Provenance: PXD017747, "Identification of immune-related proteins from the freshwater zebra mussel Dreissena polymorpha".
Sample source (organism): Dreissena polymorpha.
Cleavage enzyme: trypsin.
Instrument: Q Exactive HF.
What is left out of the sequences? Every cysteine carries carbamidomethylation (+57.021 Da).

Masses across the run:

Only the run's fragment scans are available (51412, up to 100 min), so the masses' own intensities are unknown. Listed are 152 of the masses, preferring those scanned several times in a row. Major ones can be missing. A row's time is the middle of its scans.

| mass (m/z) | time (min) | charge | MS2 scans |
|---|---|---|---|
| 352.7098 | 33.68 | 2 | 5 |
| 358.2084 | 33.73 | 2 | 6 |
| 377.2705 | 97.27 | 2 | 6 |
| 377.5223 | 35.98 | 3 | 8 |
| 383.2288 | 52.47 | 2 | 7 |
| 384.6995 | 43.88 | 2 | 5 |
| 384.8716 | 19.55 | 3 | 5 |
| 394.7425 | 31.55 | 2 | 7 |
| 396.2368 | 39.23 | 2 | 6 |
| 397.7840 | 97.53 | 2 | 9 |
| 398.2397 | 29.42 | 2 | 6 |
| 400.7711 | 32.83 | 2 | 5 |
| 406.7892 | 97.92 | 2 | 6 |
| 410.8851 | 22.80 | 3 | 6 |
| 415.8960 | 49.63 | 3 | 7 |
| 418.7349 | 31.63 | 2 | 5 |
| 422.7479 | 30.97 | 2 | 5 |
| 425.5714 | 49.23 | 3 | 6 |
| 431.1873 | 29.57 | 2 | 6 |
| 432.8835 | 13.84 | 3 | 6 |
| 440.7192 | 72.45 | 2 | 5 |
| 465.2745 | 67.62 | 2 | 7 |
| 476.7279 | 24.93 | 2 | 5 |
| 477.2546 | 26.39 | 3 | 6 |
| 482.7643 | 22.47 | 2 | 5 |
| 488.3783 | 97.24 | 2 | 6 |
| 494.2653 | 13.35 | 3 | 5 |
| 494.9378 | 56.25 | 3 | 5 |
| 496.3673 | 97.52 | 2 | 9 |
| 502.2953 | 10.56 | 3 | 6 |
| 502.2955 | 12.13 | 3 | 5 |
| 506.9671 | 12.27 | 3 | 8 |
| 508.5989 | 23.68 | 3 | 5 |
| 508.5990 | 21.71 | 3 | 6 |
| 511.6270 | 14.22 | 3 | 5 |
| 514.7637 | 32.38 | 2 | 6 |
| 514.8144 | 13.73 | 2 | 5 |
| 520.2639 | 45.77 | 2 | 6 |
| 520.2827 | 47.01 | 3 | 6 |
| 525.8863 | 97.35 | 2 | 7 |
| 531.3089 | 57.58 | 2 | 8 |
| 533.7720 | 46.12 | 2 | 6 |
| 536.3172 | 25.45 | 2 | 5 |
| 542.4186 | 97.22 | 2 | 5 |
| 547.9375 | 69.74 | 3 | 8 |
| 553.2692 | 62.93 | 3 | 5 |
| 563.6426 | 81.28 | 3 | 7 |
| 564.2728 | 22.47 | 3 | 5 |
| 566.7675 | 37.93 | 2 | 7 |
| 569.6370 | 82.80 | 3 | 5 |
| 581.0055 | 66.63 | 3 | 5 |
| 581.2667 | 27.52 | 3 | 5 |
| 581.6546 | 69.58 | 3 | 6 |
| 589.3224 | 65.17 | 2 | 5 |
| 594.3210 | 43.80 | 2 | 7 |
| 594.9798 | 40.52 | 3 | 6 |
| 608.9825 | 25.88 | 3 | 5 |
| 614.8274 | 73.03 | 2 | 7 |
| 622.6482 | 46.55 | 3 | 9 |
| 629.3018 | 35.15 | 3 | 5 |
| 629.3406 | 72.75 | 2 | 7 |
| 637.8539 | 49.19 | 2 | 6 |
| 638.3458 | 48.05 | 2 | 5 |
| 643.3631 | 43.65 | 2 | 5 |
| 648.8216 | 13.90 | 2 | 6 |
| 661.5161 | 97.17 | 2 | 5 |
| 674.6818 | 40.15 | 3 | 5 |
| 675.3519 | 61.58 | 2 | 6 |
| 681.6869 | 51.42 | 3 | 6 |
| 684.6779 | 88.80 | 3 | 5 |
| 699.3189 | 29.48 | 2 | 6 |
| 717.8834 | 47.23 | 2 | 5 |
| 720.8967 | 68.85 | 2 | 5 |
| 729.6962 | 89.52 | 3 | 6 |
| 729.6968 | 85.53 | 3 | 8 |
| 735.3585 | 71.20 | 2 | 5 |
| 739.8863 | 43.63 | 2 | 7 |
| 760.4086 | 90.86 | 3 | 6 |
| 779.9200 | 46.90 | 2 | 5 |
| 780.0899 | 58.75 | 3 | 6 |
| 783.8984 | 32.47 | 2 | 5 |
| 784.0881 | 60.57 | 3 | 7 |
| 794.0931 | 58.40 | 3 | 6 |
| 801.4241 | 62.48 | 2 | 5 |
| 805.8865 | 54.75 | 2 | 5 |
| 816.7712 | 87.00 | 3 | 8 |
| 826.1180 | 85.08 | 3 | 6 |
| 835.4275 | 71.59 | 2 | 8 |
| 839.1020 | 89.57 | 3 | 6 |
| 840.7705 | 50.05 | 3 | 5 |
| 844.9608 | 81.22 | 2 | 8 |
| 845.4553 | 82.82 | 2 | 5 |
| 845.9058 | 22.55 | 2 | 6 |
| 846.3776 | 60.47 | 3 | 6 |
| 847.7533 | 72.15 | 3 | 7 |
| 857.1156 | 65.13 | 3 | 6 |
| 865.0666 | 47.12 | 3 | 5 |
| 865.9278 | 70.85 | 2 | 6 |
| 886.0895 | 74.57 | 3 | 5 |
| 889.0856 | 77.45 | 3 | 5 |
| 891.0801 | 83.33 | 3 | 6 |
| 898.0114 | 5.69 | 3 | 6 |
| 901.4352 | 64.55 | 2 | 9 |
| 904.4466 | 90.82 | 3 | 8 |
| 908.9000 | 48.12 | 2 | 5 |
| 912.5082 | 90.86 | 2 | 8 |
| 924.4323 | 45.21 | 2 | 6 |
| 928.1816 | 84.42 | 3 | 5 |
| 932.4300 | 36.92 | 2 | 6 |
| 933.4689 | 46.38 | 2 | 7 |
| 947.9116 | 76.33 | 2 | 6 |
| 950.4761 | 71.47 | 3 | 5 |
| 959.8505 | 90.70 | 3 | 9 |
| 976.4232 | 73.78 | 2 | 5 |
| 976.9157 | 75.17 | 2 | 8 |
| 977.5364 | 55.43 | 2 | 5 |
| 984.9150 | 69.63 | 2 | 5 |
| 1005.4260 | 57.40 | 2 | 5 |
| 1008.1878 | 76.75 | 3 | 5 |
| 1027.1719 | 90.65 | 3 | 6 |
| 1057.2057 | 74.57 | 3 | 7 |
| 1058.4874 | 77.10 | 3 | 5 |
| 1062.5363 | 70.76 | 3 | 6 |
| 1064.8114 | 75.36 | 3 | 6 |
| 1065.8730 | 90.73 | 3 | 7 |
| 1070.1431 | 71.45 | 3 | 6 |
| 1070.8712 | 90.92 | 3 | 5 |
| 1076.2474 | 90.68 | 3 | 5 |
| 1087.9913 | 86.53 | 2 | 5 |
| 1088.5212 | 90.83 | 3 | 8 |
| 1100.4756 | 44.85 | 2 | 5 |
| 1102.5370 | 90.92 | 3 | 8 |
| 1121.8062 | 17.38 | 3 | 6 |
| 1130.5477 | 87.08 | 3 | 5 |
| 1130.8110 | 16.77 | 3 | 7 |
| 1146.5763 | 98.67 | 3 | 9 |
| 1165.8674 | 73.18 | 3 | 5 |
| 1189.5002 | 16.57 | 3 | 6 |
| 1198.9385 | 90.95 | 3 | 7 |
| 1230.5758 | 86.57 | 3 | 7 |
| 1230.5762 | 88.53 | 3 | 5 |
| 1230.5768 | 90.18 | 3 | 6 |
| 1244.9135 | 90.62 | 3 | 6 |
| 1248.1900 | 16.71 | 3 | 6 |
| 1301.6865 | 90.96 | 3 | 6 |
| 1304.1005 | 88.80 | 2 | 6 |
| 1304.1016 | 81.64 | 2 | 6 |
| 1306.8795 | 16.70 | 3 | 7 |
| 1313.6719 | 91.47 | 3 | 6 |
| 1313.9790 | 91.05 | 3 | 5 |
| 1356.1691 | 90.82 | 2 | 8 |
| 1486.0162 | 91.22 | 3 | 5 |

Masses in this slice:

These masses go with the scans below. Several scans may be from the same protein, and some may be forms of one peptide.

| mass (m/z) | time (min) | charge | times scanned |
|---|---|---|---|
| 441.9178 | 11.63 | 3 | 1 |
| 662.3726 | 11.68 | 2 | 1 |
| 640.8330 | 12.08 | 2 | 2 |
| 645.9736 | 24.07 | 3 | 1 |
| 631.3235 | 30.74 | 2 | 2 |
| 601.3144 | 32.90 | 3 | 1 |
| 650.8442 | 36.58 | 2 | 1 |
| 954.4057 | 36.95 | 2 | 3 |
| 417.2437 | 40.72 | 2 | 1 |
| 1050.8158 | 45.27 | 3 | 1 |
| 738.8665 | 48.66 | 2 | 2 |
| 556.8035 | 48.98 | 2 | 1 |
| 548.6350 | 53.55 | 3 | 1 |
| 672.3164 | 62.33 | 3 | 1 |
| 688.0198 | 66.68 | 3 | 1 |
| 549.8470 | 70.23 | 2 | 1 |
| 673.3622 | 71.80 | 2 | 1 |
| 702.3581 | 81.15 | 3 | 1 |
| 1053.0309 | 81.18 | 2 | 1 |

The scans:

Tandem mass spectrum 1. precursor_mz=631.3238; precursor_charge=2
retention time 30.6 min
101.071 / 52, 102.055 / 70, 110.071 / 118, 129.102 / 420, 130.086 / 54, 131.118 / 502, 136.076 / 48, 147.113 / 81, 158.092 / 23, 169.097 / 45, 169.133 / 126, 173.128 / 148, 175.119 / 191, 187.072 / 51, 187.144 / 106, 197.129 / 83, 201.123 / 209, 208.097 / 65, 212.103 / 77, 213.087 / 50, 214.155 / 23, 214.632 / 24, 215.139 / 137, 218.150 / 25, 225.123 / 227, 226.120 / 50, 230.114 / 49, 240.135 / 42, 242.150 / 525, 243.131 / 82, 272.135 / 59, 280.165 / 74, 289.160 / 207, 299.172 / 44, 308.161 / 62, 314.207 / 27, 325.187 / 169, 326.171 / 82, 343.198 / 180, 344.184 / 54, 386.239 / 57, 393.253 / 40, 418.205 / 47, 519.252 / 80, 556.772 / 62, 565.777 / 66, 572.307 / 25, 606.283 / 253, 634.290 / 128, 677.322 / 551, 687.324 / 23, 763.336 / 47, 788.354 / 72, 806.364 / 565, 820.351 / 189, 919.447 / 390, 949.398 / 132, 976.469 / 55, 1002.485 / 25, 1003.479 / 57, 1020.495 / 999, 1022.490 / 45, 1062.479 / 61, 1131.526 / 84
Proposed peptides:
1) LQTLEASTENR: 0.99
Fragment matches:
ion	m/z
y1	175.12
y2	289.16
y3	418.21
y4	519.25
y5	606.28
y6	677.32
y7	806.36
y8	919.45
y9	1020.50
b2	242.15
b3	343.20
y1-NH3	158.09
y2-NH3	272.14
y7-H2O	788.35
y9-H2O	1002.49
y10-NH3	1131.53
y10-H2O++	565.78
b2-NH3	225.12
b3-H2O	325.19
b3-NH3	326.17
a2	214.16
int(TL-CO)	187.14
int(TL-H2O)	197.13
int(QT-H2O)	212.10
int(TL)	215.14
int(QT)	230.11
int(TLE)	344.18
immonium Q	101.07
immonium E	102.06
Probable co-eluting peptide: SLLEGEGSSGGGGR [z=2] - b2 201.12, b3 314.21, y8 634.29, y9 763.34, y10 820.35, y11 949.40, y12 1062.48

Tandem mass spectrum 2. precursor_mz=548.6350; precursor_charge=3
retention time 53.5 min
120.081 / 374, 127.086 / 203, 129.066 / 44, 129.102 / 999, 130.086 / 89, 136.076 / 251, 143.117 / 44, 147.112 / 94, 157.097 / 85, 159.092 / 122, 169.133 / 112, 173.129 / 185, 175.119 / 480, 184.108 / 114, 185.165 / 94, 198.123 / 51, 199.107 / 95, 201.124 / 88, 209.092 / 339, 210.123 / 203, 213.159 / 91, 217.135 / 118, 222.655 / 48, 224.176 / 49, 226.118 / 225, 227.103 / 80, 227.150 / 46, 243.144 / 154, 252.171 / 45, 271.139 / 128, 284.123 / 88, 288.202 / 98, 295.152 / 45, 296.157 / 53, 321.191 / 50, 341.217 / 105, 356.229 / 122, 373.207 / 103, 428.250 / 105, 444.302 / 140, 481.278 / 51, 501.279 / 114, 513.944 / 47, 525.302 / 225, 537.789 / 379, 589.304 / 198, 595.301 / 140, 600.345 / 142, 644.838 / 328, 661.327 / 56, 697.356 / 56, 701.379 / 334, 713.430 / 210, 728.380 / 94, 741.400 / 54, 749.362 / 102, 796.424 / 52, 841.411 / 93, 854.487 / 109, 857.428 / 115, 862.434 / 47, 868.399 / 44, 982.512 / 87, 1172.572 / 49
Proposed peptides:
1) NKIVDSIEWDRLR: 0.99
Fragment matches:
ion	m/z
y1	175.12
y2	288.20
y3	444.30
y3++	222.66
y5++	373.21
y8++	537.79
y9++	595.30
y10++	644.84
y11++	701.38
b2	243.14
b3	356.23
y5-NH3	728.38
y6-NH3	857.43
y9-NH3	1172.57
b2-NH3	226.12
immonium W	159.09

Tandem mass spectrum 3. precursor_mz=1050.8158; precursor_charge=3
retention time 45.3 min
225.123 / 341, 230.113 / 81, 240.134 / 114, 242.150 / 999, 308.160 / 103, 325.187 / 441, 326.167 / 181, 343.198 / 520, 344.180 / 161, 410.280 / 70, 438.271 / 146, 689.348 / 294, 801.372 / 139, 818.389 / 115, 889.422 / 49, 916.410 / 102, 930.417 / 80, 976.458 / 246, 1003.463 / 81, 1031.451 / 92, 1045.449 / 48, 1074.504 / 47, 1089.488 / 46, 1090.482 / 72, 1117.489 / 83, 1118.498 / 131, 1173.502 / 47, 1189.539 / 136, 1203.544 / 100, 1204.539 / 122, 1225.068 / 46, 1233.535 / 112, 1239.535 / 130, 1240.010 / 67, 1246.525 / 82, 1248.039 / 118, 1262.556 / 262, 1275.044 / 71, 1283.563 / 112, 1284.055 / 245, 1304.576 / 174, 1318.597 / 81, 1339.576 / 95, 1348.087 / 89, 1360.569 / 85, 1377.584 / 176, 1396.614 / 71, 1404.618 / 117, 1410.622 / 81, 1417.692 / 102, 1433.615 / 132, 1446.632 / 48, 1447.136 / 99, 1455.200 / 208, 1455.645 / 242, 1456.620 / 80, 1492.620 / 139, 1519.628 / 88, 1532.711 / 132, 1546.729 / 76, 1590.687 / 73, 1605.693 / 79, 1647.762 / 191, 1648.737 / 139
Proposed peptides:
1) LQTLEASTENRNSTIDDGNDSAEKVEENA: 0.99
Fragment matches:
ion	m/z
y6	689.35
y7	818.39
y8	889.42
y9	976.46
y12	1262.56
y13	1377.58
y14	1492.62
y15	1605.69
y20++	1089.49
y22++	1204.54
y23++	1248.04
y24++	1283.56
y25++	1348.09
y26++	1404.62
b2	242.15
b3	343.20
y7-NH3	801.37
y13-NH3	1360.57
y23-NH3++	1239.54
y24-NH3++	1275.04
y25-NH3++	1339.58
y27-NH3++	1446.63
b2-NH3	225.12
b3-H2O	325.19
b3-NH3	326.17
b4-H2O	438.27
int(QT)	230.11
int(TLE)	344.18
y24++ M+1	1284.06
y27-NH3++ M+1	1447.14

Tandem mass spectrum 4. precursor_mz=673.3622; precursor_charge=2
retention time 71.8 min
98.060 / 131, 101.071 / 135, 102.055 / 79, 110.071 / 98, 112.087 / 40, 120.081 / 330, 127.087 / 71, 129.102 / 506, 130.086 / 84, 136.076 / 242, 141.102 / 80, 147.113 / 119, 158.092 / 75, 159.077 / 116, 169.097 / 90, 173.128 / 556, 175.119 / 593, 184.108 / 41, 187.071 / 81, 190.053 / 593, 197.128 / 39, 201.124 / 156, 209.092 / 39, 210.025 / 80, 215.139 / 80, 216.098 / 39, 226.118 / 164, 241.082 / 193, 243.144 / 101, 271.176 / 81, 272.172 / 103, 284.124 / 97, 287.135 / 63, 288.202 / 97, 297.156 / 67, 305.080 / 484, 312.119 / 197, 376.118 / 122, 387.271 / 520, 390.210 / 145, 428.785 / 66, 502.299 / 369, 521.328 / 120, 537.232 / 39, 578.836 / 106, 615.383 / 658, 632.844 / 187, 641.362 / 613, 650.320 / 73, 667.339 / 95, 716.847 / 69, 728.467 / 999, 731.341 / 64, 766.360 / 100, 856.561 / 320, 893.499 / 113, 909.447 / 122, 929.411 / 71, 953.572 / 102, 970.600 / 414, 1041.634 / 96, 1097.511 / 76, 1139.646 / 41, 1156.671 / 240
Proposed peptides:
1) [Acetyl]-M[Oxidation]DANKLIDVLR: 0.99
Fragment matches:
ion	m/z
y1	175.12
y2	288.20
y3	387.27
y4	502.30
y5	615.38
y6	728.47
y7	856.56
y7++	428.79
y8	970.60
y9	1041.63
y9++	521.33
y10	1156.67
y10++	578.84
b1	190.05
b2	305.08
b3	376.12
b6	731.34
y1-NH3	158.09
y2-NH3	271.18
y8-NH3	953.57
y10-NH3	1139.65
b2-CH4SO	241.08
b3-CH4SO	312.12
b6-CH4SO	667.34
precursor-CH4SO++	641.36
int(DA-CO)	159.08
int(DA)	187.07
int(NK)	243.14
immonium R-NH3	112.09

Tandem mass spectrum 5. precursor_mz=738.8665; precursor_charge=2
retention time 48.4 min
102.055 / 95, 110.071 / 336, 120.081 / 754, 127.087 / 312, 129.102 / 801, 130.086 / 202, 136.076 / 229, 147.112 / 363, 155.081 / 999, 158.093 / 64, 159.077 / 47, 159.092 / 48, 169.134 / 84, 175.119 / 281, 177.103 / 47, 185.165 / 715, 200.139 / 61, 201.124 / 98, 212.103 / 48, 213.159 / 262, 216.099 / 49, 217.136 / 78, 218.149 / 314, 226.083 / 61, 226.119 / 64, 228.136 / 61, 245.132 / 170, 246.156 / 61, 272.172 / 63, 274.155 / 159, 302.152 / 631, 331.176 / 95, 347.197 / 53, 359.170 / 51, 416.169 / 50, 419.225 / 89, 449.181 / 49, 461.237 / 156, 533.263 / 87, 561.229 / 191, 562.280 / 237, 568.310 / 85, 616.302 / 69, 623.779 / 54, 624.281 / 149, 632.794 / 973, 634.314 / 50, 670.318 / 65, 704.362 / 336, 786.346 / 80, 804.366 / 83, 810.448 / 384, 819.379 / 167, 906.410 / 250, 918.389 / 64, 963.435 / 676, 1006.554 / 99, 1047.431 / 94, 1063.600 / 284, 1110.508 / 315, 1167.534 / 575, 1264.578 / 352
Proposed peptides:
1) VLPGFGSDAATNEAK: 0.90
Fragment matches:
ion	m/z
y1	147.11
y2	218.15
y3	347.20
y4	461.24
y5	562.28
y7	704.36
y8	819.38
y9	906.41
y10	963.44
y11	1110.51
y12	1167.53
y13	1264.58
y13++	632.79
b2	213.16
y1-H2O	129.10
y1-NH3	130.09
y2-H2O	200.14
y2-NH3	201.12
y6-NH3	616.30
y13-H2O++	623.78
y13-NH3++	624.28
a2	185.17
int(PG-CO)	127.09
int(PG)	155.08
int(TN)	216.10
int(PGF)	302.15
int(PGFG)	359.17
int(PGFGSD)	561.23
immonium E	102.06
immonium F	120.08

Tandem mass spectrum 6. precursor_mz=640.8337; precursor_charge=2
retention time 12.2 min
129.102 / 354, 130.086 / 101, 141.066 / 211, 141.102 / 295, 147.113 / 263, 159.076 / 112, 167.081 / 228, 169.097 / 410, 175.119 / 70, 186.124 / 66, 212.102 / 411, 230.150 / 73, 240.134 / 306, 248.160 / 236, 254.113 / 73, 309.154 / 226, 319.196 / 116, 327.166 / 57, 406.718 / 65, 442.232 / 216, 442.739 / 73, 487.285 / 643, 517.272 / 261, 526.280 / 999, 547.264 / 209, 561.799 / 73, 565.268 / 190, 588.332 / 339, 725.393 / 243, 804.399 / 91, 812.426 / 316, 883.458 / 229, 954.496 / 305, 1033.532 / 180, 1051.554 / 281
Proposed peptides:
1) ASAPAASHTPAATK: 0.99
Fragment matches:
ion	m/z
y1	147.11
y2	248.16
y3	319.20
y5	487.29
y6	588.33
y7	725.39
y8	812.43
y8++	406.72
y9	883.46
y9++	442.23
y10	954.50
y11	1051.55
y11++	526.28
y12++	561.80
b2	159.08
b4	327.17
y1-H2O	129.10
y1-NH3	130.09
y2-H2O	230.15
y11-H2O	1033.53
y11-H2O++	517.27
b2-H2O	141.07
b3-H2O	212.10
b4-H2O	309.15
int(AP-CO)	141.10
int(AP)	169.10
int(APA)	240.13
int(PAASHT)	565.27

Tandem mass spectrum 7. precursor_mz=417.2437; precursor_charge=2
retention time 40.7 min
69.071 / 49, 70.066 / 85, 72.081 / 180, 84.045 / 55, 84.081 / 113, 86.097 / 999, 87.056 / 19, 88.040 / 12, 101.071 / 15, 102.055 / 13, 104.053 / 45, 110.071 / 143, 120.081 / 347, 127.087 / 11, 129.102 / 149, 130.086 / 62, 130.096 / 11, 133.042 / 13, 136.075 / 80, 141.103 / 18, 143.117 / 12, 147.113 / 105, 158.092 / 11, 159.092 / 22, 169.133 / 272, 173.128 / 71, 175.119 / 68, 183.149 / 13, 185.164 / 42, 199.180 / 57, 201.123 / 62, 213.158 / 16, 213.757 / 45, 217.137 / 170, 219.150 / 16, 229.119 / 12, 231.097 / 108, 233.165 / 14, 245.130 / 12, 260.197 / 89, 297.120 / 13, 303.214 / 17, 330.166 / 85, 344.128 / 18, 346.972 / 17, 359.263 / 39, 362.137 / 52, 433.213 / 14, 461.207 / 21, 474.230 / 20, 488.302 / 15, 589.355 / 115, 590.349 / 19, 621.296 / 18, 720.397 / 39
Proposed peptides:
1) IMTEVLK: 0.99
Fragment matches:
ion	m/z
y1	147.11
y2	260.20
y3	359.26
y4	488.30
y5	589.36
y6	720.40
b2	245.13
y1-H2O	129.10
y1-NH3	130.09
a2	217.14
int(VL-CO)	185.16
int(EV-CO)	201.12
int(VL)	213.16
int(EV)	229.12
int(TE)	231.10
int(TEV)	330.17
int(MTE-H2O)	344.13
int(MTE)	362.14
int(MTEV)	461.21
immonium V	72.08
immonium E-H2O	84.05
immonium K-NH3	84.08
immonium L/I	86.10
immonium E	102.06
immonium M	104.05

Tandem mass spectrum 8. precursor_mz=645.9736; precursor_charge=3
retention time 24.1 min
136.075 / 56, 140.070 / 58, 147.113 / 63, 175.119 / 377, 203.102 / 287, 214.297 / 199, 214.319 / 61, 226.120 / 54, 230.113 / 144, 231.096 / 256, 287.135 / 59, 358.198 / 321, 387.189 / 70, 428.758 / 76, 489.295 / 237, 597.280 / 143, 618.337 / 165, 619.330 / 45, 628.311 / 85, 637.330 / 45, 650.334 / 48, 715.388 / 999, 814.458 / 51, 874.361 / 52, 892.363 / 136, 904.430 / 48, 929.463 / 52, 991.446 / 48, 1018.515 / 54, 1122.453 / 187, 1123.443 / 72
Proposed peptides:
1) TETNKSDSGSDVPEWKR: 0.90
Fragment matches:
ion	m/z
y1	175.12
y3	489.30
y4	618.34
y5	715.39
y5++	358.20
y6	814.46
b2	231.10
b11	1122.45
a2	203.10

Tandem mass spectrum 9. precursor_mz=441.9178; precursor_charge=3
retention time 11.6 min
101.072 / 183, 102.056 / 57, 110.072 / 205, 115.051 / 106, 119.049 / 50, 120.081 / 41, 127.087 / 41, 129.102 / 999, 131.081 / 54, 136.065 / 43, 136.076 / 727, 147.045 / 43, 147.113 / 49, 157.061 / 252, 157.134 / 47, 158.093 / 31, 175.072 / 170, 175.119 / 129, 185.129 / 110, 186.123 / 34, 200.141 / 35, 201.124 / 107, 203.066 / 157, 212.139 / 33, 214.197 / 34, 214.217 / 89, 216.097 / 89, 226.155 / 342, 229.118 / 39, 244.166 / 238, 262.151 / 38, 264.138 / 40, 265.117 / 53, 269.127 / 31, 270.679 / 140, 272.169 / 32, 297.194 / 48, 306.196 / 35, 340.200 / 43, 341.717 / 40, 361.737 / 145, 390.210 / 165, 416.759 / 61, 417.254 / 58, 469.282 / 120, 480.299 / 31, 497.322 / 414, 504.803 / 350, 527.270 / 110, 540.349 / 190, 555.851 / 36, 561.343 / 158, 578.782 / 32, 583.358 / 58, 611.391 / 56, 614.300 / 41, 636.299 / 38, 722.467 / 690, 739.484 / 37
Proposed peptides:
1) SDIASQPKPKPR: 0.99
Fragment matches:
ion	m/z
y1	175.12
y2	272.17
y4	497.32
y6	722.47
y6++	361.74
y8++	469.28
y9++	504.80
y10++	561.34
b2	203.07
y1-NH3	158.09
y7-NH3++	417.25
a2	175.07
immonium Q	101.07

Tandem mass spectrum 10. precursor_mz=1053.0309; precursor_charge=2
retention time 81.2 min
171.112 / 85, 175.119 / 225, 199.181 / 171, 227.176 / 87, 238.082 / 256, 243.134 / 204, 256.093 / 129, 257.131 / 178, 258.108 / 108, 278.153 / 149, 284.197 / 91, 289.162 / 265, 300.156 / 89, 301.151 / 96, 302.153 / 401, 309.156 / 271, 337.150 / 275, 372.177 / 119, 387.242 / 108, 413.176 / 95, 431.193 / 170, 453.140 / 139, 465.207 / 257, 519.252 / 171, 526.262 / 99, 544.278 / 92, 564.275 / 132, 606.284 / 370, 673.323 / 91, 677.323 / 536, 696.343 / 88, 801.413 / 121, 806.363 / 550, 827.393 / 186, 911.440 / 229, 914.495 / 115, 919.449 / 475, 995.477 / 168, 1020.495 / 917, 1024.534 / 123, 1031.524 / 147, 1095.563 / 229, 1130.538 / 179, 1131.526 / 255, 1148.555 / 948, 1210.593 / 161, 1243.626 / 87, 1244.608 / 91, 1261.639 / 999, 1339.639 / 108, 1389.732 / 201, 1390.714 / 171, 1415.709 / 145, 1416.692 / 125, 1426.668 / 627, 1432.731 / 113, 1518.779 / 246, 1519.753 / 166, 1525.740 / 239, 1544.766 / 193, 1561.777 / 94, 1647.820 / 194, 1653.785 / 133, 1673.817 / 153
Compared with scan 1, this peptide measures about 843.41 Da heavier. Shared peaks include that scan's y1, y2, y4, y5, y6, y7, y8 and y9. Shifted by that mass: scan 1's y3 to 1261.64 (y11 here).
Proposed peptides:
1) IGMLEEK[Carbamyl]LQTLEASTENR: 0.90
Fragment matches:
ion	m/z
y1	175.12
y2	289.16
y4	519.25
y5	606.28
y6	677.32
y7	806.36
y8	919.45
y9	1020.50
y10	1148.56
y11	1261.64
y12	1432.73
y13	1561.78
b2	171.11
b3	302.15
b5	544.28
b6	673.32
y10-H2O	1130.54
y10-NH3	1131.53
y11-H2O	1243.63
y11-NH3	1244.61
y12-NH3	1415.71
y13-NH3	1544.77
b7-NH3	827.39
int(LE)	243.13
int(EK[Carbamyl])	301.15
int(LEE)	372.18
int(GMLE)	431.19

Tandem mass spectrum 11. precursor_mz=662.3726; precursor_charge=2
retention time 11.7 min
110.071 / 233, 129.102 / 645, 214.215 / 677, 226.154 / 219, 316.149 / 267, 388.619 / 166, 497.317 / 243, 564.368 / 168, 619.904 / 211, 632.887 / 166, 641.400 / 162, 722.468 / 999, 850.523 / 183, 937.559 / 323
Proposed peptides:
1) SDIASQPKPKPR: 0.90
Fragment matches:
ion	m/z
y4	497.32
y6	722.47
y7	850.52
y8	937.56
b3	316.15
int(PK)	226.15

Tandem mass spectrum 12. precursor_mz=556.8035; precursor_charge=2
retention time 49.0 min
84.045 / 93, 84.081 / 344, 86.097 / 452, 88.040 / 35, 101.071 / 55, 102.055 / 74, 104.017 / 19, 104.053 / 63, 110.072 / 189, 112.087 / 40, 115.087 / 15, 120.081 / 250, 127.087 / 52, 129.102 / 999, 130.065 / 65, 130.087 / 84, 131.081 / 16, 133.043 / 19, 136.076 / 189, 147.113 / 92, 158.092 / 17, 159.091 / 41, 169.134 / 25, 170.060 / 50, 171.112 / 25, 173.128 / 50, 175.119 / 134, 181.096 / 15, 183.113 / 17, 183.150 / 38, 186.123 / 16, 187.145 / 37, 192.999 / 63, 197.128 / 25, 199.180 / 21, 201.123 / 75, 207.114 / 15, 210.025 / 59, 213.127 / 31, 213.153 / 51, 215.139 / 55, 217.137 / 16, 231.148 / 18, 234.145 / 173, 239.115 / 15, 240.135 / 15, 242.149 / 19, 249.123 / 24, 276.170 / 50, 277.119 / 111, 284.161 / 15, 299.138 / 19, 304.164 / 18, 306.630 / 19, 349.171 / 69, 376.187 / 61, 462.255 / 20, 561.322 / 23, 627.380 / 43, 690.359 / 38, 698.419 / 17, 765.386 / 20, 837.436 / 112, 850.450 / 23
Proposed peptides:
1) FKFEVIDSK: 0.99
Fragment matches:
ion	m/z
y1	147.11
y2	234.15
y3	349.17
y4	462.26
y5	561.32
y6	690.36
y7	837.44
b2	276.17
y1-H2O	129.10
y1-NH3	130.09
int(FEV)	376.19
immonium E-H2O	84.05
immonium K-NH3	84.08
immonium L/I	86.10
immonium D	88.04
immonium E	102.06
immonium F	120.08

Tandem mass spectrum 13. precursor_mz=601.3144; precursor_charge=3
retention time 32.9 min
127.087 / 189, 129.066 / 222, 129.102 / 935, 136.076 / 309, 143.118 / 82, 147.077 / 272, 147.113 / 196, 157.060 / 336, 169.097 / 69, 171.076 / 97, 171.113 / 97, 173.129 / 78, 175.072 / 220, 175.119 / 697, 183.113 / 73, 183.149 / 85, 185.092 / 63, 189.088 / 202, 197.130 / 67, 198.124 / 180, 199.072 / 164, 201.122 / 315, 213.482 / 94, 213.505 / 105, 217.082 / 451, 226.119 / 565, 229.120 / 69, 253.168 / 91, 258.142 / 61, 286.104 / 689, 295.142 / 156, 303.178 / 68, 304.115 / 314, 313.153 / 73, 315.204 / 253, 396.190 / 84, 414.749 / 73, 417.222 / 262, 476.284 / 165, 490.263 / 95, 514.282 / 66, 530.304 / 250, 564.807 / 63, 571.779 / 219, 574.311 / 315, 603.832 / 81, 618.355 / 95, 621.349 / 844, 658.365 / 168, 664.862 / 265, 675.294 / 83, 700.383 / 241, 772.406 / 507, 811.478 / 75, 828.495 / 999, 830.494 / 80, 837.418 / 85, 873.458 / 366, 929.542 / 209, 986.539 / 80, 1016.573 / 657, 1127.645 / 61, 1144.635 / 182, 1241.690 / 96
Proposed peptides:
1) SSEVASPQSTPIKEVSR: 0.99
Fragment matches:
ion	m/z
y1	175.12
y4	490.26
y5	618.36
y7	828.50
y7++	414.75
y8	929.54
y9	1016.57
y10	1144.64
y11	1241.69
y11++	621.35
y12++	664.86
y13++	700.38
b2	175.07
b3	304.12
y7-NH3	811.48
b2-H2O	157.06
b3-H2O	286.10
a2	147.08
int(VA-CO)	143.12
int(ST-H2O)	171.08
int(VA)	171.11
int(SP)	185.09
int(ST)	189.09
int(PQ-CO)	198.12
int(SE-H2O)	199.07
int(EV-CO)	201.12
int(SE)	217.08
int(PQ)	226.12
int(EV)	229.12
int(SPQ-H2O)	295.14
int(SPQ)	313.15

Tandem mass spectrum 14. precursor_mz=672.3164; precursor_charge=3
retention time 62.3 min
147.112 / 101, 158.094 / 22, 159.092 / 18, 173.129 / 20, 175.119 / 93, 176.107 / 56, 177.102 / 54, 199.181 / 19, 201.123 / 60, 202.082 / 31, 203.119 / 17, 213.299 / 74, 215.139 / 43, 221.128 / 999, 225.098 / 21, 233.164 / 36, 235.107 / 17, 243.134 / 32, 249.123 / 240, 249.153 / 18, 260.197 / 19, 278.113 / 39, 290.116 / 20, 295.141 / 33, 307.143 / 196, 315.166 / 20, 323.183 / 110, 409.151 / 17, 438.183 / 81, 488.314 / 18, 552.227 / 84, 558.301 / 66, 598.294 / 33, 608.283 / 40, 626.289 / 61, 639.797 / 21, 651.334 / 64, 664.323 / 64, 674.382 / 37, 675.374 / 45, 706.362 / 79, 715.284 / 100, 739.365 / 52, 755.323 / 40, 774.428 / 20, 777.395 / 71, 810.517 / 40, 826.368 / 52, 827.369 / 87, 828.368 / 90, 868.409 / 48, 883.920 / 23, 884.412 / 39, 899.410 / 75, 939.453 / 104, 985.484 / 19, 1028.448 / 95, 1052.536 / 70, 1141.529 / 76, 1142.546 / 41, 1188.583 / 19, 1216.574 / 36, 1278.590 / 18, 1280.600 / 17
Proposed peptides:
1) TFLSNSSHLEAIYNMCK: 0.99
Fragment matches:
ion	m/z
y1	147.11
y2	307.14
y3	438.18
y4	552.23
y5	715.28
y6	828.37
y7	899.41
y8	1028.45
y9	1141.53
y10	1278.59
y10++	639.80
y14++	827.37
y15++	883.92
b2	249.12
y2-NH3	290.12
a2	221.13
int(LS-CO)	173.13
int(LS)	201.12
int(SN)	202.08
int(LE-CO)	215.14
int(SH)	225.10
int(LE)	243.13
int(YN)	278.11
int(LSN)	315.17
int(YNM)	409.15

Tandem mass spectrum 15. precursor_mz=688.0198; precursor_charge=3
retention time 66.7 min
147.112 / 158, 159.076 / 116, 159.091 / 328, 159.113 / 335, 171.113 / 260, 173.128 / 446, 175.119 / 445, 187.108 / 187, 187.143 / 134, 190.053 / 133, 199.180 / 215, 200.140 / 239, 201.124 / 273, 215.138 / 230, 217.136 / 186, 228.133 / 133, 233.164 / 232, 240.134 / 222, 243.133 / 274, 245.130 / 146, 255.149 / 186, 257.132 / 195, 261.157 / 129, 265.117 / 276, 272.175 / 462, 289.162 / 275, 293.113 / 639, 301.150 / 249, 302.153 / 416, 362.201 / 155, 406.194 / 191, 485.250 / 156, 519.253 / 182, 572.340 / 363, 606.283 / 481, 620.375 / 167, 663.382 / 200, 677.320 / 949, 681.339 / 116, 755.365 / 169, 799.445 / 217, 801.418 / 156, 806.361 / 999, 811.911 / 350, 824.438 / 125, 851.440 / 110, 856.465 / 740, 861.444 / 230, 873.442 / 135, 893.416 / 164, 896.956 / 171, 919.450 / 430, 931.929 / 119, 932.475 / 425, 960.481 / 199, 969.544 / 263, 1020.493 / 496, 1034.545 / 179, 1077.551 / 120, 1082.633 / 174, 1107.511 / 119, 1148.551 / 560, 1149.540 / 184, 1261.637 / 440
Against scan 10, this peptide measures about 43.01 Da lighter. The peaks in common include scan 10's y4, y5, y6, y7, y8, y9, y10 and y11.
Proposed peptides:
1) IGMLEEKLQTLEASTENR: 0.99
Fragment matches:
ion	m/z
y1	175.12
y2	289.16
y4	519.25
y5	606.28
y6	677.32
y7	806.36
y8	919.45
y9	1020.49
y10	1148.55
y11	1261.64
b2	171.11
b3	302.15
b7	801.42

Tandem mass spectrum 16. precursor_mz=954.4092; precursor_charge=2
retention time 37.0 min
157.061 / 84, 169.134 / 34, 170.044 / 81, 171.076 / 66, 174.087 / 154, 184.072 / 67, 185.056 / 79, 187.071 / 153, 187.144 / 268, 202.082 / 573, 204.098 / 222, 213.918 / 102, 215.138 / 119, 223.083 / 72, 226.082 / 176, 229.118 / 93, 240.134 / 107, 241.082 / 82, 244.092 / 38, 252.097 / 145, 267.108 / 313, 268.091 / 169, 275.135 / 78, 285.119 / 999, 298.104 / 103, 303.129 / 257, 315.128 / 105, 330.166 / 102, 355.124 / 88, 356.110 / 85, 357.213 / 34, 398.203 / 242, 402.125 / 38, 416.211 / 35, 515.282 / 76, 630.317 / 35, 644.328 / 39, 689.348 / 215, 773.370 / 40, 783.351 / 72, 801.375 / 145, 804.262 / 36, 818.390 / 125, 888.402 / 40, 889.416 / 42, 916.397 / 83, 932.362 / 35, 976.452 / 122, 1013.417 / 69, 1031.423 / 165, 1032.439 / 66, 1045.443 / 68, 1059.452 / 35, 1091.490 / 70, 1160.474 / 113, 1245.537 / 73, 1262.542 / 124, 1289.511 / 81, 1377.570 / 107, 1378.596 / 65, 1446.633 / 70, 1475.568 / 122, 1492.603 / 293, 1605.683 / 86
Relative to scan 3, this peptide measures about 1242.62 Da lighter. The peaks in common include that scan's y6, y7, y8, y9, y12, y13, y14 and y15.
Proposed peptides:
1) NSTIDDGNDSAEKVEENA: 0.99
Fragment matches:
ion	m/z
y2	204.10
y6	689.35
y7	818.39
y8	889.42
y9	976.45
y10	1091.49
y12	1262.54
y13	1377.57
y14	1492.60
y15	1605.68
b2	202.08
b3	303.13
b4	416.21
b9	932.36
b14	1446.63
y2-NH3	187.07
y3-H2O	315.13
y7-NH3	801.38
y12-NH3	1245.54
y14-NH3	1475.57
b2-H2O	184.07
b2-NH3	185.06
b3-H2O	285.12
b4-H2O	398.20
a2	174.09
a3	275.14
int(TI-CO)	187.14
int(TI)	215.14
int(EN-H2O)	226.08
int(ID)	229.12
int(EN)	244.09
int(TID)	330.17
int(EKV)	357.21
int(DDGN)	402.13

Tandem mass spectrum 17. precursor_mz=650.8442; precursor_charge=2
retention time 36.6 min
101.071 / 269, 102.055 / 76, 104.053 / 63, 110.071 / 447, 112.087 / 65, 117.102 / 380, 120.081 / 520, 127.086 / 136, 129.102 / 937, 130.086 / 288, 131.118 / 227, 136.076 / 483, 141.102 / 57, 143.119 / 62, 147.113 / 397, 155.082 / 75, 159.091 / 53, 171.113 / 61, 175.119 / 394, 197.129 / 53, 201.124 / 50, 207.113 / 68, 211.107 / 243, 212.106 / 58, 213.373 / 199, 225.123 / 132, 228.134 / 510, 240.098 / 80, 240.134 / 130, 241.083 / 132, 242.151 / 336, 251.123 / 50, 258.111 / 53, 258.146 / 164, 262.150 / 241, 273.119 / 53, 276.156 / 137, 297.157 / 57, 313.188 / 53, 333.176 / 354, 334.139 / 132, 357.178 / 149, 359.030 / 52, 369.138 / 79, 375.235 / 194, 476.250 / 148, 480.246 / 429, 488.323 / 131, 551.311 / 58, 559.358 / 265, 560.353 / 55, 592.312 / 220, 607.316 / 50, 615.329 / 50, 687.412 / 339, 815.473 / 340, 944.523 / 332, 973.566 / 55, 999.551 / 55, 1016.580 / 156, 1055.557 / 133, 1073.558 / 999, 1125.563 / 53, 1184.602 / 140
Proposed peptides:
1) VQEEQQALLSR: 0.99
Fragment matches:
ion	m/z
y1	175.12
y2	262.15
y3	375.24
y4	488.32
y5	559.36
y6	687.41
y7	815.47
y8	944.52
y9	1073.56
b2	228.13
b3	357.18
y9-H2O	1055.56
y10-H2O++	592.31
b2-NH3	211.11
int(QAL)	313.19
immonium Q	101.07
immonium E	102.06
immonium R-NH3	112.09

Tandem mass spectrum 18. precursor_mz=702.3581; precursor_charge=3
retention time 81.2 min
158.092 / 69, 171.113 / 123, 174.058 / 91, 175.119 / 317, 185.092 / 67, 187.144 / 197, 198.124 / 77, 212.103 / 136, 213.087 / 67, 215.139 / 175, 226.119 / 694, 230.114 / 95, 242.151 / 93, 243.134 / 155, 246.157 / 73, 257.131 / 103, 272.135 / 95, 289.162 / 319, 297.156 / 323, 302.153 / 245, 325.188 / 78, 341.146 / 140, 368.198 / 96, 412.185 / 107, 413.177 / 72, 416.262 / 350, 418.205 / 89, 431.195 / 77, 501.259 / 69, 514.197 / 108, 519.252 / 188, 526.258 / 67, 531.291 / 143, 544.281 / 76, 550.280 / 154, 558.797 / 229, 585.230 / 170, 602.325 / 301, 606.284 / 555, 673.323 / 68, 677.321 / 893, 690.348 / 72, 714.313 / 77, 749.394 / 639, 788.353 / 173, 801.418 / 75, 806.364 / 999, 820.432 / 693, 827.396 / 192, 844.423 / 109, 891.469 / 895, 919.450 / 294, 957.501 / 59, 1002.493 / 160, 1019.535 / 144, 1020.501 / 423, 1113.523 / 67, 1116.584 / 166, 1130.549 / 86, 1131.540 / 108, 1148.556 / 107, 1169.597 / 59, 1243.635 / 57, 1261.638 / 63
The same neutral mass as scan 10, at another charge and at about the same time. The peaks in common include that scan's y4, y5, y6, y7, y8, y9, y10 and y11.
Proposed peptides:
1) IGMLEEK[Carbamyl]LQTLEASTENR: 0.90
Fragment matches:
ion	m/z
y1	175.12
y2	289.16
y3	418.21
y4	519.25
y5	606.28
y6	677.32
y7	806.36
y8	919.45
y9	1020.50
y10	1148.56
y11	1261.64
b2	171.11
b3	302.15
b5	544.28
b6	673.32
b7	844.42
b8	957.50
y1-NH3	158.09
y2-NH3	272.14
y7-H2O	788.35
y9-H2O	1002.49
y10-H2O	1130.55
y11-H2O	1243.64
b7-NH3	827.40
b10-NH3	1169.60
int(TL-CO)	187.14
int(QT-H2O)	212.10
int(TL)	215.14
int(QT)	230.11
int(LQ)	242.15
int(LE)	243.13
int(GMLE)	431.20

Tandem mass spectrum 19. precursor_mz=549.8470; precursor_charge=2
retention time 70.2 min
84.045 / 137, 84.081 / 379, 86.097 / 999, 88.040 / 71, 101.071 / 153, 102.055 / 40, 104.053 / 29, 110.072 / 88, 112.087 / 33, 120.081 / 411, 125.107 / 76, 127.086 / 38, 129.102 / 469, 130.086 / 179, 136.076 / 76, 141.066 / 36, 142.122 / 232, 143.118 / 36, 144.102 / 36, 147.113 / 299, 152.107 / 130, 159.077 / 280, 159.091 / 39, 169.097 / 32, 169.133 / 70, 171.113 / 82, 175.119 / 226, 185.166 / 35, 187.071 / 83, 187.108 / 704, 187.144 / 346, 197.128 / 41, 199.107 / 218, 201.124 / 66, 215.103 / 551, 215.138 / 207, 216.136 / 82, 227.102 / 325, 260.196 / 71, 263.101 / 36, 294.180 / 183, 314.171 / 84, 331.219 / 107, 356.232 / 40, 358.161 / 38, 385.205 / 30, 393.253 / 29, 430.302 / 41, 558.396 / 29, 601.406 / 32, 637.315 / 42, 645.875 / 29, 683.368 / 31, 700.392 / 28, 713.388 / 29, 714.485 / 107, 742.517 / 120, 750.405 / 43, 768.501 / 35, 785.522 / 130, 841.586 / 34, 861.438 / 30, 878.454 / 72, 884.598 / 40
Proposed peptides:
1) DVVALK[Carbamyl]AVIK: 0.90
Fragment matches:
ion	m/z
y1	147.11
y2	260.20
y4	430.30
y5	601.41
y6	714.49
y7	785.52
y8	884.60
b2	215.10
b3	314.17
b4	385.21
y1-H2O	129.10
y1-NH3	130.09
y7-NH3	768.50
a1	88.04
a2	187.11
int(ALK[Carbamyl])	356.23
immonium K-NH3	84.08
immonium L/I	86.10

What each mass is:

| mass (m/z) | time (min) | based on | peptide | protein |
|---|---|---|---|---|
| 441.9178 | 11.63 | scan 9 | SDIASQPKPKPR | MICAL-like protein 2 (A0A9D4MA04) |
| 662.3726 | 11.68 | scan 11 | SDIASQPKPKPR | MICAL-like protein 2 (A0A9D4MA04) |
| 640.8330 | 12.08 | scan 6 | ASAPAASHTPAATK | Coronin (A0A9D4EDQ1) |
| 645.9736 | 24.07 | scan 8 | TETNKSDSGSDVPEWKR | MICAL-like protein 2 (A0A9D4MA04) |
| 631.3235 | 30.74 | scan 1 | LQTLEASTENR | Coronin (A0A9D4EDQ1) |
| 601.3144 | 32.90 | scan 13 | SSEVASPQSTPIKEVSR | MICAL-like protein 2 (A0A9D4MA04) |
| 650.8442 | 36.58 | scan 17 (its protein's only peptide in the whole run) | VQEEQQALLSR | Calponin-homology (CH) domain-containing protein (A0A9D4GAK7) (rests on one peptide) |
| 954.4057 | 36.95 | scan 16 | NSTIDDGNDSAEKVEENA | Coronin (A0A9D4EDQ1) |
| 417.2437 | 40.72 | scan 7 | IMTEVLK | Carboxypeptidase Q (A0A9D4R4J0) |
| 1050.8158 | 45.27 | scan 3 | LQTLEASTENRNSTIDDGNDSAEKVEENA | Coronin (A0A9D4EDQ1) |
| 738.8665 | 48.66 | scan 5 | VLPGFGSDAATNEAK | MICAL-like protein 2 (A0A9D4MA04) |
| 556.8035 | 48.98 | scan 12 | FKFEVIDSK | MICAL-like protein 2 (A0A9D4MA04) |
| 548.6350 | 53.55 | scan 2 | NKIVDSIEWDRLR | MICAL-like protein 2 (A0A9D4MA04) |
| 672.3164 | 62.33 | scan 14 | TFLSNSSHLEAIYNMCK | Importin N-terminal domain-containing protein (A0A9D4LGQ8) |
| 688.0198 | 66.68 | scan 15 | IGMLEEKLQTLEASTENR | Coronin (A0A9D4EDQ1) |
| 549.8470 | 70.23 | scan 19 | DVVALK[Carbamyl]AVIK | Coronin (A0A9D4EDQ1) |
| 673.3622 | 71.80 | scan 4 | [Acetyl]-M[Oxidation]DANKLIDVLR | Importin N-terminal domain-containing protein (A0A9D4LGQ8) |
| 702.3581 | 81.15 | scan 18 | IGMLEEK[Carbamyl]LQTLEASTENR | Coronin (A0A9D4EDQ1) |
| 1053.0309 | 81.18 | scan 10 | IGMLEEK[Carbamyl]LQTLEASTENR | Coronin (A0A9D4EDQ1) |

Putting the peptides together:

- Scans 1, 3, 6, 10, 15, 16, 18 and 19: 6 peptides of Coronin (DPMN_178952, A0A9D4EDQ1). These scans cover residues 451-464, 511-520 and 526-561 of its 561 residues.
- Scans 2, 5, 8, 9, 11, 12 and 13: 6 peptides of MICAL-like protein 2 (DPMN_036752, A0A9D4MA04). These scans cover residues 287-301, 357-368, 398-414, 687-703, 931-939 and 1096-1108 of its 1211 residues.
- Scans 4 and 14: 2 peptides of Importin N-terminal domain-containing protein (DPMN_100118, A0A9D4LGQ8). These scans cover residues 1-11 and 706-722 of its 923 residues.